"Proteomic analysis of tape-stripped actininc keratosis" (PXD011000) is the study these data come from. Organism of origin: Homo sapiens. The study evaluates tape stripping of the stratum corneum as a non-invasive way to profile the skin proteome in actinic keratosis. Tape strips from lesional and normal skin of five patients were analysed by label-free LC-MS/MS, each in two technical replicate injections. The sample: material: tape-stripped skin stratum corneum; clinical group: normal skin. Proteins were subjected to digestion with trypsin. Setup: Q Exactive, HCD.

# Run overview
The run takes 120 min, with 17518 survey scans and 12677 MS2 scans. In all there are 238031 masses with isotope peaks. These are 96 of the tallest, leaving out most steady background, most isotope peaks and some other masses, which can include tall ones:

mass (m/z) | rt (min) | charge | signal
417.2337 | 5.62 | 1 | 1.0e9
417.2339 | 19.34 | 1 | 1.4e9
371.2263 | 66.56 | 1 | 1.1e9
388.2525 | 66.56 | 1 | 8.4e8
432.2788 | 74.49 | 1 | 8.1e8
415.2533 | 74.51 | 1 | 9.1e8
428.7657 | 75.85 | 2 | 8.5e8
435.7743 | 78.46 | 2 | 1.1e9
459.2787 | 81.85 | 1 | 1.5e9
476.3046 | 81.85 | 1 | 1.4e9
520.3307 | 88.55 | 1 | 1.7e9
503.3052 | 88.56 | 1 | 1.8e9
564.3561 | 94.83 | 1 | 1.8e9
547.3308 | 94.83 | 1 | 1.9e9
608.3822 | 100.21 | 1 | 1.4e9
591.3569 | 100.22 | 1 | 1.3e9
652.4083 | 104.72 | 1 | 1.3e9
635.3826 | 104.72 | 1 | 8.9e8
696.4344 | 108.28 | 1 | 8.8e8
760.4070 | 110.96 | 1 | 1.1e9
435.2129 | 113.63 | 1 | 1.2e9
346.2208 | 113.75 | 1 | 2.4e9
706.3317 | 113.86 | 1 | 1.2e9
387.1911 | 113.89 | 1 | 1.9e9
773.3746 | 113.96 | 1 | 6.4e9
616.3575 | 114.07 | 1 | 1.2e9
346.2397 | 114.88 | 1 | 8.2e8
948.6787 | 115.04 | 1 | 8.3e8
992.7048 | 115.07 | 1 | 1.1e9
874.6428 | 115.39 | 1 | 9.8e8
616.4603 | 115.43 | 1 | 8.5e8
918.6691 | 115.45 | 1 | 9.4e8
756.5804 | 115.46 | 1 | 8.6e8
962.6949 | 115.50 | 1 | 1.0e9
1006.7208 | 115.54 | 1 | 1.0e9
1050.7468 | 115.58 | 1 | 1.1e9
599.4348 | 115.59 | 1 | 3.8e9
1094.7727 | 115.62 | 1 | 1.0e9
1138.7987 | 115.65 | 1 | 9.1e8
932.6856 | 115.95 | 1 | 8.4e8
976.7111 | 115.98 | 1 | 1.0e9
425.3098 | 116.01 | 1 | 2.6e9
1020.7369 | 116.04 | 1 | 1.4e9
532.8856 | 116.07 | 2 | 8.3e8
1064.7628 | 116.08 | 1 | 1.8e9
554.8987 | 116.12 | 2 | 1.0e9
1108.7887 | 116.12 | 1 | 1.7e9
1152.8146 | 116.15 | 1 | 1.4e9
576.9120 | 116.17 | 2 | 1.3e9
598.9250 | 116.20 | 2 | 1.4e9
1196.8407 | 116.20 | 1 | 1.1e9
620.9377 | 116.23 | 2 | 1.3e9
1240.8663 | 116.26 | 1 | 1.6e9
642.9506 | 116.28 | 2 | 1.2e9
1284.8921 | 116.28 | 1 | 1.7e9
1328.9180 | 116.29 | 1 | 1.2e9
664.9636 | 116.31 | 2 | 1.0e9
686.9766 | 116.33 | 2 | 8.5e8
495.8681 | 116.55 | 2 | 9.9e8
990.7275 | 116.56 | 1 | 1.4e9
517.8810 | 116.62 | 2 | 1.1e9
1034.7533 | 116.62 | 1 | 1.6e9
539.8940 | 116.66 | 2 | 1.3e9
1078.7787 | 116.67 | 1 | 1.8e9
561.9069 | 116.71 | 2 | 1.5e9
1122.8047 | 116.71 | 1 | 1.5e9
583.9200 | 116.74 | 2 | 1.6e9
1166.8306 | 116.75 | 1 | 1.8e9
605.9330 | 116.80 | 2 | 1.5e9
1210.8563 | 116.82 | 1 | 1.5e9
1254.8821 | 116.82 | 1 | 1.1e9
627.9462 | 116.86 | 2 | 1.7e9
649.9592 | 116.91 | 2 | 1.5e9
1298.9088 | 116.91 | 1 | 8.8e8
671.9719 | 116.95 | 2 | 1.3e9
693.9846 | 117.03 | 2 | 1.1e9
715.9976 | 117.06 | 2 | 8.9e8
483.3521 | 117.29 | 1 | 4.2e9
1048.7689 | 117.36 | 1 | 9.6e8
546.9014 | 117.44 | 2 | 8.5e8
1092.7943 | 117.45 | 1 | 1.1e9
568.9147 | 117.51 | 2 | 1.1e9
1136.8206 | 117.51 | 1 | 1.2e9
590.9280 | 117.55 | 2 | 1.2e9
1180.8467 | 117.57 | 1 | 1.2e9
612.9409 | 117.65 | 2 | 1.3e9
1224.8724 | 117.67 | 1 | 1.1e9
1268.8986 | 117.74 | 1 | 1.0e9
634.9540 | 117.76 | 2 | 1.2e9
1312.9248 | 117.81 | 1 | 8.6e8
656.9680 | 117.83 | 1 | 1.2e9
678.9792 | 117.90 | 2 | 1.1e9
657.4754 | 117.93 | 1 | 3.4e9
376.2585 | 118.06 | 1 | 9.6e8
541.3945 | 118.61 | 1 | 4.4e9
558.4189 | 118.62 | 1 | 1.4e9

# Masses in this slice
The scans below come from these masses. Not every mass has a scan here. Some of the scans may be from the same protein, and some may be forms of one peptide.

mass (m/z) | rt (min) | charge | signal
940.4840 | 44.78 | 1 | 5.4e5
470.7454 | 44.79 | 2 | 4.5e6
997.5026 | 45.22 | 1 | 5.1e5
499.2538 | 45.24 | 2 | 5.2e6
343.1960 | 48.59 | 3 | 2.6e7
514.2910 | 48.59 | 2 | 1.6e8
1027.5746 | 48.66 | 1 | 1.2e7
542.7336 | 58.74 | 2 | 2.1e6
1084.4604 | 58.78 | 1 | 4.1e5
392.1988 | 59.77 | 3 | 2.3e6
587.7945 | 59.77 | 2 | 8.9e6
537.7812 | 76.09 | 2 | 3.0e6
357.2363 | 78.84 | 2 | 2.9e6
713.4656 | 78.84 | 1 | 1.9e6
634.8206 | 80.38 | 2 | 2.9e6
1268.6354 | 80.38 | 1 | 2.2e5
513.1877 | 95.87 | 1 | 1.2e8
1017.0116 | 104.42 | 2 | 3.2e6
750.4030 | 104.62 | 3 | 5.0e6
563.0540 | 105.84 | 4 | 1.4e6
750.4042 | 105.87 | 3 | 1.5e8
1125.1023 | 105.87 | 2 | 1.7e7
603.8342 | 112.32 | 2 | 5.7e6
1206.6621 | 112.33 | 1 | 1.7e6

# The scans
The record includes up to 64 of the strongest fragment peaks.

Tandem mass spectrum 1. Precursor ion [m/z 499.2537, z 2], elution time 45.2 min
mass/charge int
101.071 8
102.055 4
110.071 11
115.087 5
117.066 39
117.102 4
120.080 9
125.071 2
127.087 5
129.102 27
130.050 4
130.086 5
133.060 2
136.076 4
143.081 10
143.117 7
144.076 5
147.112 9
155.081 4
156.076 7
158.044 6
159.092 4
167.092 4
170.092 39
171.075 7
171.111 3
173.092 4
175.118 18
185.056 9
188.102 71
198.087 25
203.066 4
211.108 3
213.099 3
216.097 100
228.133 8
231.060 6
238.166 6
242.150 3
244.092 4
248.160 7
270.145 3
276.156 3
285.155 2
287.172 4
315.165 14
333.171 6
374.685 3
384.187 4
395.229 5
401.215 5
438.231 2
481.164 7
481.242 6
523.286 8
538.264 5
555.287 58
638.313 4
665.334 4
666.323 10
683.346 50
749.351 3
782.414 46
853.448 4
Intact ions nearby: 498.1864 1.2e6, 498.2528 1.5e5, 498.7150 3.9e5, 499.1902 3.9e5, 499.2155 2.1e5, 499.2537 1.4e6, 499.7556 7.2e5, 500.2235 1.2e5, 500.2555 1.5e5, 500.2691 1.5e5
Explained peaks: 175.118 y1+ +R; 401.215 y3+ +PE; 555.287 y5+ +GP; 683.346 y6+ +Q; 782.414 y7+ +V; 853.448 y8+ +A; 216.097 b2+ +[Carbamidomethyl]-SA; 315.165 b3+ +V; 384.187 y3-NH3+; 481.242 y4-NH3+; 538.264 y5-NH3+; 665.334 y6-H2O+; 666.323 y6-NH3+; 333.171 y6-H2O++; 198.087 b2-H2O+; 117.066 a1+; 188.102 a2+; 287.172 a3+; 127.087 internal-GP-CO; 143.117 internal-AV-CO; 155.081 internal-GP; 171.111 internal-AV; 228.133 internal-VQ; 285.155 internal-VQG; 101.071 Q immonium; 102.055 E immonium
Leading candidate: [Carbamidomethyl]-SAVQGPPER
Confidence: high
Protein: Immunoglobulin heavy constant alpha 1 (IGHA1, P01876) (or a close relative)

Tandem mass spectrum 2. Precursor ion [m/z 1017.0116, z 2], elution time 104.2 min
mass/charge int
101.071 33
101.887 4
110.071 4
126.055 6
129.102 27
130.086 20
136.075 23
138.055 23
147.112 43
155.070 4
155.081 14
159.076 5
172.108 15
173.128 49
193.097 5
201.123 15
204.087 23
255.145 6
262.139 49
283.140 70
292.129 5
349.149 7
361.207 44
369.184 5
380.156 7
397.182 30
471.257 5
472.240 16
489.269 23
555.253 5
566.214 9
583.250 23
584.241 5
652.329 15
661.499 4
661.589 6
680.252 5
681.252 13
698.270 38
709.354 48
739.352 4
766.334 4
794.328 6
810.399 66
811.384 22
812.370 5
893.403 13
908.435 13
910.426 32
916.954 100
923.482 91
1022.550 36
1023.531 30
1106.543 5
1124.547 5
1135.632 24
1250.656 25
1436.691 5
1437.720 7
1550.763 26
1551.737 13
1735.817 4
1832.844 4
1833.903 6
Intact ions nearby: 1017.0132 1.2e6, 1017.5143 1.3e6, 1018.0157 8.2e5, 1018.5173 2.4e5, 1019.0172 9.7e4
Explained peaks: 147.112 y1+ +K; 262.139 y2+ +D; 361.207 y3+ +V; 489.269 y4+ +Q; 652.329 y5+ +Y; 709.354 y6+ +G; 810.399 y7+ +T; 923.482 y8+ +L; 1022.550 y9+ +V; 1135.632 y10+ +L; 1250.656 y11+ +D; 1550.763 y13+ +NE[Carbamidomethyl]; 916.954 y16++ +PGQ; 201.123 b2+ +SL; 129.102 y1-H2O+; 130.086 y1-NH3+; 471.257 y4-H2O+; 472.240 y4-NH3+; 908.435 y16-NH3++; 766.334 b7-NH3+; 173.128 a2+; 155.081 internal-PG; 159.076 internal-TG; 283.140 internal-PGQ; 292.129 internal-YQ; 349.149 internal-GYQ; 397.182 internal-PGQN; 698.270 internal-PGQNE[Carbamidomethyl]D; 101.071 Q immonium; 136.075 Y immonium
Leading candidate: SLPGQNE[Carbamidomethyl]DLVLTGYQVDK
Confidence: moderate
Protein: Cystatin-A (CSTA, P01040), if the peptide is right

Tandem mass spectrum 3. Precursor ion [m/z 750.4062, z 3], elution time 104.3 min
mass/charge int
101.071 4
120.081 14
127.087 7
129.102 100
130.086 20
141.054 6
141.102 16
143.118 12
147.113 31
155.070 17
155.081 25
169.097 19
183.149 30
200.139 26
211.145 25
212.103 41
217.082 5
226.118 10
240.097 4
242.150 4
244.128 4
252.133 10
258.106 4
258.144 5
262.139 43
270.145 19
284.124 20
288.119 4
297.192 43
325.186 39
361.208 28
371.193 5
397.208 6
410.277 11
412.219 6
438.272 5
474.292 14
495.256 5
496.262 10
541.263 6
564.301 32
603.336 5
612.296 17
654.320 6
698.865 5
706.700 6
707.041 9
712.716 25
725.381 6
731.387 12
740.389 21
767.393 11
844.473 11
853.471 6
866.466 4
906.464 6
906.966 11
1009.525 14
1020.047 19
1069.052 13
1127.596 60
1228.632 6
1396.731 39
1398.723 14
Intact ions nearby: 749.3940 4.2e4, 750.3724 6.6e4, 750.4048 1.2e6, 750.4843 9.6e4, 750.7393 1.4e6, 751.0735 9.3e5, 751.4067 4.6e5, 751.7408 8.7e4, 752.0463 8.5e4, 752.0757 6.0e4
Explained peaks: 147.113 y1+ +K; 262.139 y2+ +D; 361.208 y3+ +V; 474.292 y4+ +I; 603.336 y5+ +E; 731.387 y6+ +Q; 844.473 y7+ +I; 1127.596 y9+ +PE[Carbamidomethyl]; 564.301 y9++; 1228.632 y10+ +T; 1396.731 y12+ +PA; 698.865 y12++; 906.464 y16++; 1020.047 y19++ +GGL; 211.145 b2+ +IP; 325.186 b4+ +GG; 438.272 b5+ +L; 725.381 b8+ +SEA; 853.471 b9+ +K; 129.102 y1-H2O+; 130.086 y1-NH3+; 244.128 y2-H2O+; 183.149 a2+; 297.192 a4+; 410.277 a5+; 127.087 internal-PG-CO; 141.102 internal-PA-CO; 155.081 internal-PG; 169.097 internal-PA; 200.139 internal-AK; 212.103 internal-PGG; 217.082 internal-SE; 240.097 internal-QE-H2O; 242.150 internal-IQ; 252.133 internal-PAT-H2O; 258.106 internal-QE; 258.144 internal-GLS; 270.145 internal-PAT; 284.124 internal-PE[Carbamidomethyl]; 288.119 internal-SEA; 371.193 internal-IQE; 397.208 internal-PE[Carbamidomethyl]I; 412.219 internal-PGGLS; 541.263 internal-PGGLSE; 767.393 internal-PE[Carbamidomethyl]IQEI; 101.071 Q immonium; 906.966 y16++ iso1
Leading candidate: IPGGLSEAKPATPE[Carbamidomethyl]IQEIVDK
Confidence: moderate
Protein: Cystatin-A (CSTA, P01040), if the peptide is right

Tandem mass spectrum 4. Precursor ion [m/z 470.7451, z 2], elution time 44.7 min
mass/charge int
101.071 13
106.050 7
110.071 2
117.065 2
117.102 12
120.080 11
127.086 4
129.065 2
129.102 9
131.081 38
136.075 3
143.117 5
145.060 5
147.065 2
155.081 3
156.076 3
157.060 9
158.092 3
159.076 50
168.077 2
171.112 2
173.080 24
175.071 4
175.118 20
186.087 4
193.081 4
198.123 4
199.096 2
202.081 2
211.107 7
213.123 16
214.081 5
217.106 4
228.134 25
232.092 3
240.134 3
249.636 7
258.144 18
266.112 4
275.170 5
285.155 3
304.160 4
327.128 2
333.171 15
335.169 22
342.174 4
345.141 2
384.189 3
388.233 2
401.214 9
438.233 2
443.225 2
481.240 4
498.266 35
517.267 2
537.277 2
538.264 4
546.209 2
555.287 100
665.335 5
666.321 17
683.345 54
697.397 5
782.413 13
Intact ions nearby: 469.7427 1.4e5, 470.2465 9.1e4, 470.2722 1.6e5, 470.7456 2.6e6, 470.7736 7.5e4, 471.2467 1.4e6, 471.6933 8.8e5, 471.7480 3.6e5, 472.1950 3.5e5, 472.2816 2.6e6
Compared with scan 1, this peptide measures about 57.02 Da lighter. Shared peaks include that scan's y1+, y3+, y5+, y6+ and y7+. Moved by the same mass: scan 1's b2+ to 159.076, b3+ to 258.144.
Explained peaks: 175.118 y1+ +R; 304.160 y2+ +E; 401.214 y3+ +P; 498.266 y4+ +P; 249.636 y4++; 555.287 y5+ +G; 683.345 y6+ +Q; 342.174 y6++; 782.413 y7+ +V; 159.076 b2+ +SA; 258.144 b3+ +V; 443.225 b5+ +QG; 158.092 y1-NH3+; 384.189 y3-NH3+; 481.240 y4-NH3+; 537.277 y5-H2O+; 538.264 y5-NH3+; 665.335 y6-H2O+; 666.321 y6-NH3+; 333.171 y6-H2O++; 240.134 b3-H2O+; 131.081 a2+; 127.086 internal-GP-CO; 143.117 internal-AV-CO; 155.081 internal-GP; 171.112 internal-AV; 186.087 internal-QG; 228.134 internal-VQ; 285.155 internal-VQG; 101.071 Q immonium
Leading candidate: SAVQGPPER
Confidence: very high
Protein: Immunoglobulin heavy constant alpha 1 (IGHA1, P01876) (or a close relative)

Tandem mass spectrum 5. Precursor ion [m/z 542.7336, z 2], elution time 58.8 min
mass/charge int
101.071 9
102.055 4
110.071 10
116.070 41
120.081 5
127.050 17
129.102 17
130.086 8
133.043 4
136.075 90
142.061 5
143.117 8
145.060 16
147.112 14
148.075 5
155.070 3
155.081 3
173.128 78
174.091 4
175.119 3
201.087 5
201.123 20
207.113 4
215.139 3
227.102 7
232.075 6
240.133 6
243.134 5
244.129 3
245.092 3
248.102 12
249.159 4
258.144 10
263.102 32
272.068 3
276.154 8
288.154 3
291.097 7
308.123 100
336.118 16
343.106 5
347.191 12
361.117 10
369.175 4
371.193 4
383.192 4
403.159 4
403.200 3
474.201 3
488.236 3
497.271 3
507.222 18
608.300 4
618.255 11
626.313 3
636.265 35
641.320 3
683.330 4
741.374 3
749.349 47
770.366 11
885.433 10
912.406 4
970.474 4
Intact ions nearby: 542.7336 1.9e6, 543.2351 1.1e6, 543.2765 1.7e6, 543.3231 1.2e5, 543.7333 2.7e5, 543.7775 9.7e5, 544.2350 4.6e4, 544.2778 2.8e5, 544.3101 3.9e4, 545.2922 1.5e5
Explained peaks: 147.112 y1+ +K; 276.154 y2+ +E; 347.191 y3+ +A; 507.222 y4+ +C[Carbamidomethyl]; 636.265 y5+ +E; 749.349 y6+ +I; 912.406 y7+ +Y; 336.118 b2+ +[Carbamidomethyl]-DY; 129.102 y1-H2O+; 130.086 y1-NH3+; 258.144 y2-H2O+; 618.255 y5-H2O+; 145.060 a1+; 308.123 a2+; 201.087 internal-AE; 215.139 internal-IE-CO; 232.075 internal-C[Carbamidomethyl]A; 243.134 internal-IE; 343.106 internal-EC[Carbamidomethyl]A-H2O; 361.117 internal-EC[Carbamidomethyl]A; 474.201 internal-IEC[Carbamidomethyl]A; 102.055 E immonium; 133.043 C(cam) immonium; 136.075 Y immonium
Leading candidate: [Carbamidomethyl]-DYIEC[Carbamidomethyl]AEK
Confidence: high
Other contenders: D[Carbamidomethyl]YIEC[Carbamidomethyl]AEK (very low)
Same sequence; the site is what is uncertain.
Protein: Serpin B7 (SERPINB7, O75635)

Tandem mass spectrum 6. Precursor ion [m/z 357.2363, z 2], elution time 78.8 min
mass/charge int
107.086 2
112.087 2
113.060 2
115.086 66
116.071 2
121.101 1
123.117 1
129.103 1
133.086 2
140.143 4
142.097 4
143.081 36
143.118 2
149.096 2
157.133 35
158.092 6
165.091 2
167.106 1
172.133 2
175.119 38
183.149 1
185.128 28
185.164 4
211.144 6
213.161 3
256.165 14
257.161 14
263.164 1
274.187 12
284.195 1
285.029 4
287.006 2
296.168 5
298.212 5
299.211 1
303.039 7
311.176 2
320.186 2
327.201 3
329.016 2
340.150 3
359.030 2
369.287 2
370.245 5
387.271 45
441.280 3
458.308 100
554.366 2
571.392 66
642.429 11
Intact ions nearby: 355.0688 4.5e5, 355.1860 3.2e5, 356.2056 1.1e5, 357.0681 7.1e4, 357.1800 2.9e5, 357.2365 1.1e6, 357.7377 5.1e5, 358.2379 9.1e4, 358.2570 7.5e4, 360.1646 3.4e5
Explained peaks: 175.119 y1+ +R; 274.187 y2+ +V; 387.271 y3+ +L; 458.308 y4+ +A; 571.392 y5+ +L; 642.429 y6+ +A; 143.081 b2+ +AA; 256.165 b3+ +L; 327.201 b4+ +A; 158.092 y1-NH3+; 257.161 y2-NH3+; 370.245 y3-NH3+; 441.280 y4-NH3+; 554.366 y5-NH3+; 115.086 a2+; 157.133 internal-AL-CO; 185.128 internal-AL; 185.164 internal-LV-CO; 213.161 internal-LV; 284.195 internal-ALV; 298.212 internal-LAL; 112.087 R-NH3 immonium
Leading candidate: AALALVR
Confidence: very high
Protein: Serpin B7 (SERPINB7, O75635)

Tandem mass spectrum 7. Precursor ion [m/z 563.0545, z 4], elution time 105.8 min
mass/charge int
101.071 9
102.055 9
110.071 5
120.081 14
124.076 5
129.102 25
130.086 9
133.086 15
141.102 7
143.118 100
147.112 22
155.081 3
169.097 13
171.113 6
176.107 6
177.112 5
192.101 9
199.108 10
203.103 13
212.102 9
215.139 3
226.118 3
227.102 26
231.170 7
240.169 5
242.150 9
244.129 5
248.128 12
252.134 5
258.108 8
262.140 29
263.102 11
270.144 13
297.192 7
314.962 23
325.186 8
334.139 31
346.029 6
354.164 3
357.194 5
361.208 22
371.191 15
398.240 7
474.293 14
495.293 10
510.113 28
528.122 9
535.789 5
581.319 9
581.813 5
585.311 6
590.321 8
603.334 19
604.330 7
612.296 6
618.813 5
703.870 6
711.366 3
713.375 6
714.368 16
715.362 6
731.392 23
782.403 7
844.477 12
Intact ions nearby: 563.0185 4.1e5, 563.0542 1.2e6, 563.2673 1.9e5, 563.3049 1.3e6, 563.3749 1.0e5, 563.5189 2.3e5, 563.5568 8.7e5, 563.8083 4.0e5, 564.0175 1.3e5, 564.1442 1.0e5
Explained peaks: 147.112 y1+ +K; 262.140 y2+ +D; 361.208 y3+ +V; 474.293 y4+ +I; 603.334 y5+ +E; 731.392 y6+ +Q; 844.477 y7+ +I; 535.789 y9++ +PE; 171.113 b1+ +[Carbamidomethyl]-I; 325.186 b3+ +PG; 495.293 b5+ +GL; 711.366 b7+ +SE; 782.403 b8+ +A; 590.321 b12++; 129.102 y1-H2O+; 130.086 y1-NH3+; 244.129 y2-H2O+; 713.375 y6-H2O+; 714.368 y6-NH3+; 357.194 y6-H2O++; 581.319 b12-H2O++; 581.813 b12-NH3++; 143.118 a1+; 240.169 a2+; 297.192 a3+; 141.102 internal-PA-CO; 155.081 internal-PG; 169.097 internal-PA; 199.108 internal-TP; 212.102 internal-PGG; 227.102 internal-PE; 242.150 internal-IQ; 252.134 internal-PAT-H2O; 258.108 internal-QE; 270.144 internal-PAT; 371.191 internal-EIQ; 398.240 internal-KPAT; 101.071 Q immonium; 102.055 E immonium
Leading candidate: [Carbamidomethyl]-IPGGLSEAKPATPEIQEIVDK
Confidence: high
Protein: Cystatin-A (CSTA, P01040)

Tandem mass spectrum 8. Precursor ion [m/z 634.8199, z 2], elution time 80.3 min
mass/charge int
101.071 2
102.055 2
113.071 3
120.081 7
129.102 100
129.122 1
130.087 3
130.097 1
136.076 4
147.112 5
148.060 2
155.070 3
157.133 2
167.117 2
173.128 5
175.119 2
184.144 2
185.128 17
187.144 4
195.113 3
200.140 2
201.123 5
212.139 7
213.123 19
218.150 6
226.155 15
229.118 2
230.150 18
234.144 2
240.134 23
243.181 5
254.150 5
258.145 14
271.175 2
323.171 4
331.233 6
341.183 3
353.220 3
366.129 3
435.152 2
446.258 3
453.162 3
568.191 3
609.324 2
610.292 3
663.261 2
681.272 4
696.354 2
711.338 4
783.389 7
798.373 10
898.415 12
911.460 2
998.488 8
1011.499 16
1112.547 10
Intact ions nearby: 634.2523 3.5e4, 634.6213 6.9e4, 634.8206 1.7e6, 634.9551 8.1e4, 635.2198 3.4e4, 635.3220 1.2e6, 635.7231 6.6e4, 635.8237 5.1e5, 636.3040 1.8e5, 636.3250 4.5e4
Explained peaks: 147.112 y1+ +K; 218.150 y2+ +A; 331.233 y3+ +I; 446.258 y4+ +D; 609.324 y5+ +Y; 696.354 y6+ +S; 783.389 y7+ +S; 898.415 y8+ +D; 1011.499 y9+ +I; 1112.547 y10+ +T; 258.145 b2+ +[Carbamidomethyl]-VT; 130.087 y1-NH3+; 200.140 y2-H2O+; 201.123 y2-NH3+; 240.134 b2-H2O+; 353.220 b3-H2O+; 129.102 a1+; 230.150 a2+; 157.133 internal-IA-CO; 185.128 internal-IA; 229.118 internal-ID; 366.129 internal-SYD; 453.162 internal-DSSY; 136.076 Y immonium
Leading candidate: [Carbamidomethyl]-VTIDSSYDIAK
Confidence: high
Protein: Chitinase-3-like protein 1 (CHI3L1, P36222)

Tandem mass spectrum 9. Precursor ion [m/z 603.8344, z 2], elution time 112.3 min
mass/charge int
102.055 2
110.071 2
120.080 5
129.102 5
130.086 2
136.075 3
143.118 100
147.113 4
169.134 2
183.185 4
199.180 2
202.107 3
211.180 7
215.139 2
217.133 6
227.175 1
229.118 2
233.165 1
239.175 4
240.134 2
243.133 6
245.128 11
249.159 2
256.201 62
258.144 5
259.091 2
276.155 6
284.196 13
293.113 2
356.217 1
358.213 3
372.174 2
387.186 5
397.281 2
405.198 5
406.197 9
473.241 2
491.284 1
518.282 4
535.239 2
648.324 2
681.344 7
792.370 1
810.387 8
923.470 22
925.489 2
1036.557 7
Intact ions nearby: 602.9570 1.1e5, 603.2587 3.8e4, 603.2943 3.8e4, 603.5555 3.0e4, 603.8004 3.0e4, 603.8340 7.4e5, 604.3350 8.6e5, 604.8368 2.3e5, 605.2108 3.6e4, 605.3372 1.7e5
Explained peaks: 147.113 y1+ +K; 276.155 y2+ +E; 405.198 y3+ +E; 518.282 y4+ +L; 681.344 y5+ +Y; 810.387 y6+ +E; 923.470 y7+ +L; 1036.557 y8+ +L; 284.196 b2+ +[Carbamidomethyl]-LL; 397.281 b3+ +L; 129.102 y1-H2O+; 130.086 y1-NH3+; 258.144 y2-H2O+; 387.186 y3-H2O+; 792.370 y6-H2O+; 143.118 a1+; 256.201 a2+; 199.180 internal-LL-CO; 215.139 internal-LE-CO; 227.175 internal-LL; 243.133 internal-LE; 259.091 internal-EE; 293.113 internal-EY; 356.217 internal-LLE; 372.174 internal-LEE; 406.197 internal-LEY; 535.239 internal-EYLE; 102.055 E immonium; 136.075 Y immonium
Leading candidate: [Carbamidomethyl]-LLLEYLEEK
Confidence: high
Protein: Glutathione S-transferase class-mu 26 kDa isozyme (P08515, Schistosoma japonicum)

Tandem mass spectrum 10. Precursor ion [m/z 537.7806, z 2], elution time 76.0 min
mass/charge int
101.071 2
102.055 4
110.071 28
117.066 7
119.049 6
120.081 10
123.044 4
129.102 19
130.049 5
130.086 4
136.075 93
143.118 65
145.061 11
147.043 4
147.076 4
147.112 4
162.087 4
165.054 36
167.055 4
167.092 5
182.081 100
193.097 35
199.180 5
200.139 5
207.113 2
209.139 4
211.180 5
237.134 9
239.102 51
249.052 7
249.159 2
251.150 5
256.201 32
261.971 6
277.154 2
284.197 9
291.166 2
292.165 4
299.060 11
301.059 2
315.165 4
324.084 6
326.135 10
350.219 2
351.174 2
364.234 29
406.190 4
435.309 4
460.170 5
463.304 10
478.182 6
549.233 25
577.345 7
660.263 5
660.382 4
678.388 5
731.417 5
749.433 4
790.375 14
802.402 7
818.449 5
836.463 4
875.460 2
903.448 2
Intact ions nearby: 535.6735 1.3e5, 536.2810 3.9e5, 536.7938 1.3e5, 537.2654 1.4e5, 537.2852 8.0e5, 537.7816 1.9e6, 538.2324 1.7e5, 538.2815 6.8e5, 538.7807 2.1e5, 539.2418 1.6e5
Explained peaks: 182.081 y1+ +Y; 239.102 y2+ +G; 326.135 y3+ +S; 364.234 b3+ +LLH; 463.304 b4+ +V; 577.345 b5+ +N; 678.388 b6+ +T; 749.433 b7+ +A; 836.463 b8+ +S; 660.382 b6-H2O+; 731.417 b7-H2O+; 818.449 b8-H2O+; 199.180 a2+; 435.309 a4+; 117.066 internal-SG-CO; 145.061 internal-SG; 209.139 internal-HV-CO; 237.134 internal-HV; 251.150 internal-LH; 315.165 internal-VNT; 350.219 internal-LHV; 351.174 internal-HVN; 110.071 H immonium; 136.075 Y immonium
Leading candidate: LLHVNTASGY
Confidence: very high
Protein: Serpin B7 (SERPINB7, O75635)

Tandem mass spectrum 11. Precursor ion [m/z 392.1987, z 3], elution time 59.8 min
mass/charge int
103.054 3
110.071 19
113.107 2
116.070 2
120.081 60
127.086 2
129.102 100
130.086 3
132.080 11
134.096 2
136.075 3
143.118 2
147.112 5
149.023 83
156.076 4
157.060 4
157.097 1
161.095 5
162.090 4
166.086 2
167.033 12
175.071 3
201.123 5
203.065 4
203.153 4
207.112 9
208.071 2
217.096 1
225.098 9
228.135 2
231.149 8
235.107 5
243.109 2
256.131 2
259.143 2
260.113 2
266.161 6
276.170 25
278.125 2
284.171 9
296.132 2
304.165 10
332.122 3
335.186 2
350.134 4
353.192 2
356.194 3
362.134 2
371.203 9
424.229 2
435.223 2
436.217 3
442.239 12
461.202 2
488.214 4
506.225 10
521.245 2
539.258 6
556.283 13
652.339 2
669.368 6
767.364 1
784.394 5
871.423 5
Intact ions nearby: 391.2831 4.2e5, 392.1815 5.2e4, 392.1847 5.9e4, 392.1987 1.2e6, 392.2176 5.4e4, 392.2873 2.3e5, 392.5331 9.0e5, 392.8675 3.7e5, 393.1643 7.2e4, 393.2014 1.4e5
Explained peaks: 147.112 y1+ +K; 284.171 y2+ +H; 371.203 y3+ +S; 442.239 y4+ +A; 556.283 y5+ +N; 669.368 y6+ +I; 335.186 y6++; 784.394 y7+ +D; 871.423 y8+ +S; 436.217 y8++; 157.097 b1+ +[Carbamidomethyl]-V; 304.165 b2+ +F; 506.225 b4+ +SD; 130.086 y1-NH3+; 266.161 y2-H2O+; 353.192 y3-H2O+; 424.229 y4-H2O+; 539.258 y5-NH3+; 652.339 y6-NH3+; 767.364 y7-NH3+; 488.214 b4-H2O+; 129.102 a1+; 276.170 a2+; 175.071 internal-SD-CO; 203.065 internal-SD; 207.112 internal-FS-CO; 217.096 internal-FS-H2O; 225.098 internal-SH; 228.135 internal-IN; 235.107 internal-FS; 278.125 internal-ASH-H2O; 296.132 internal-ASH; 332.122 internal-FSD-H2O; 350.134 internal-FSD; 110.071 H immonium; 120.081 F immonium
Leading candidate: [Carbamidomethyl]-VFSDINASHK
Confidence: high
Protein: Serpin B7 (SERPINB7, O75635)

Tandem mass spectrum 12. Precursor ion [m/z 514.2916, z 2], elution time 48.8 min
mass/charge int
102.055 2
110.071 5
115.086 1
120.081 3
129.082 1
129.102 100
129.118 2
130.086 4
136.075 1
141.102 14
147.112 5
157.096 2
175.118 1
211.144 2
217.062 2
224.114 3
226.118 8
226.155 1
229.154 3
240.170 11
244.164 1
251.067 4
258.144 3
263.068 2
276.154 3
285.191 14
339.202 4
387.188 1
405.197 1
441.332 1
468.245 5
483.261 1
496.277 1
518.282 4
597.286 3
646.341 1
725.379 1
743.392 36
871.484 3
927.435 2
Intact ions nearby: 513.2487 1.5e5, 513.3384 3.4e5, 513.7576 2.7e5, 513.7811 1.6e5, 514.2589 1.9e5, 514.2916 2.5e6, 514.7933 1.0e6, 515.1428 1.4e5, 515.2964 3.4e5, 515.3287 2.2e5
Explained peaks: 147.112 y1+ +K; 276.154 y2+ +E; 405.197 y3+ +E; 518.282 y4+ +L; 646.341 y5+ +Q; 743.392 y6+ +P; 871.484 y7+ +K; 157.096 b1+ +[Carbamidomethyl]-V; 285.191 b2+ +K; 130.086 y1-NH3+; 258.144 y2-H2O+; 387.188 y3-H2O+; 725.379 y6-H2O+; 129.102 a1+; 226.118 internal-PQ; 226.155 internal-KP; 339.202 internal-PQL; 468.245 internal-PQLE; 597.286 internal-PQLEE; 102.055 E immonium
Leading candidate: [Carbamidomethyl]-VKPQLEEK
Confidence: high
Protein: Cystatin-A (CSTA, P01040)

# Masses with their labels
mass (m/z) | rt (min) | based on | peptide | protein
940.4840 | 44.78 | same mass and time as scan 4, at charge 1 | SAVQGPPER | IGHA1 (or a close relative)
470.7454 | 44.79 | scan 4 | SAVQGPPER | IGHA1 (or a close relative)
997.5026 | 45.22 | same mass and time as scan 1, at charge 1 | [Carbamidomethyl]-SAVQGPPER | IGHA1 (or a close relative)
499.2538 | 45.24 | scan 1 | [Carbamidomethyl]-SAVQGPPER | IGHA1 (or a close relative)
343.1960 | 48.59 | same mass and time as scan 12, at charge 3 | [Carbamidomethyl]-VKPQLEEK | CSTA
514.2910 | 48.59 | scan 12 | [Carbamidomethyl]-VKPQLEEK | CSTA
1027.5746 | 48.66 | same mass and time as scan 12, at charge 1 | [Carbamidomethyl]-VKPQLEEK | CSTA
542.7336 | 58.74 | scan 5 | [Carbamidomethyl]-DYIEC[Carbamidomethyl]AEK (site uncertain) | SERPINB7
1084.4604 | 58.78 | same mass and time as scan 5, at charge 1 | [Carbamidomethyl]-DYIEC[Carbamidomethyl]AEK (site uncertain) | SERPINB7
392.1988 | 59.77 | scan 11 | [Carbamidomethyl]-VFSDINASHK | SERPINB7
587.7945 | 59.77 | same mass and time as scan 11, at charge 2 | [Carbamidomethyl]-VFSDINASHK | SERPINB7
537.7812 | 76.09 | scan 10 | LLHVNTASGY | SERPINB7
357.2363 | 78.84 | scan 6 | AALALVR | SERPINB7
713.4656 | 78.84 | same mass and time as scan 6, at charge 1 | AALALVR | SERPINB7
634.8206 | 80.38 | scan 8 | [Carbamidomethyl]-VTIDSSYDIAK | CHI3L1
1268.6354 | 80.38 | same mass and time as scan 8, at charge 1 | [Carbamidomethyl]-VTIDSSYDIAK | CHI3L1
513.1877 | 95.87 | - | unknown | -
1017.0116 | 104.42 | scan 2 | SLPGQNE[Carbamidomethyl]DLVLTGYQVDK (uncertain) | CSTA, if the peptide is right
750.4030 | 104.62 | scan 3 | IPGGLSEAKPATPE[Carbamidomethyl]IQEIVDK (uncertain) | CSTA, if the peptide is right
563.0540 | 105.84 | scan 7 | [Carbamidomethyl]-IPGGLSEAKPATPEIQEIVDK | CSTA
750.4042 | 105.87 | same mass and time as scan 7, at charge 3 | [Carbamidomethyl]-IPGGLSEAKPATPEIQEIVDK | CSTA
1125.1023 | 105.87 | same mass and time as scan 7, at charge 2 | [Carbamidomethyl]-IPGGLSEAKPATPEIQEIVDK | CSTA
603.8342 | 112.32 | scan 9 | [Carbamidomethyl]-LLLEYLEEK | Glutathione S-transferase class-mu 26 kDa isozyme (P08515)
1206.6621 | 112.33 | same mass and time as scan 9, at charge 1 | [Carbamidomethyl]-LLLEYLEEK | Glutathione S-transferase class-mu 26 kDa isozyme (P08515)

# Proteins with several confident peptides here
- Scans 5, 6, 10 and 11: 4 peptides of Serpin B7 (SERPINB7, O75635). These scans cover residues 37-43, 57-66, 83-92 and 113-120 of its 380 residues.
- Scans 7 and 12: 2 peptides of Cystatin-A (CSTA, P01040). These scans cover residues 2-30 of its 98 residues. Scans 2 and 3 may belong here too.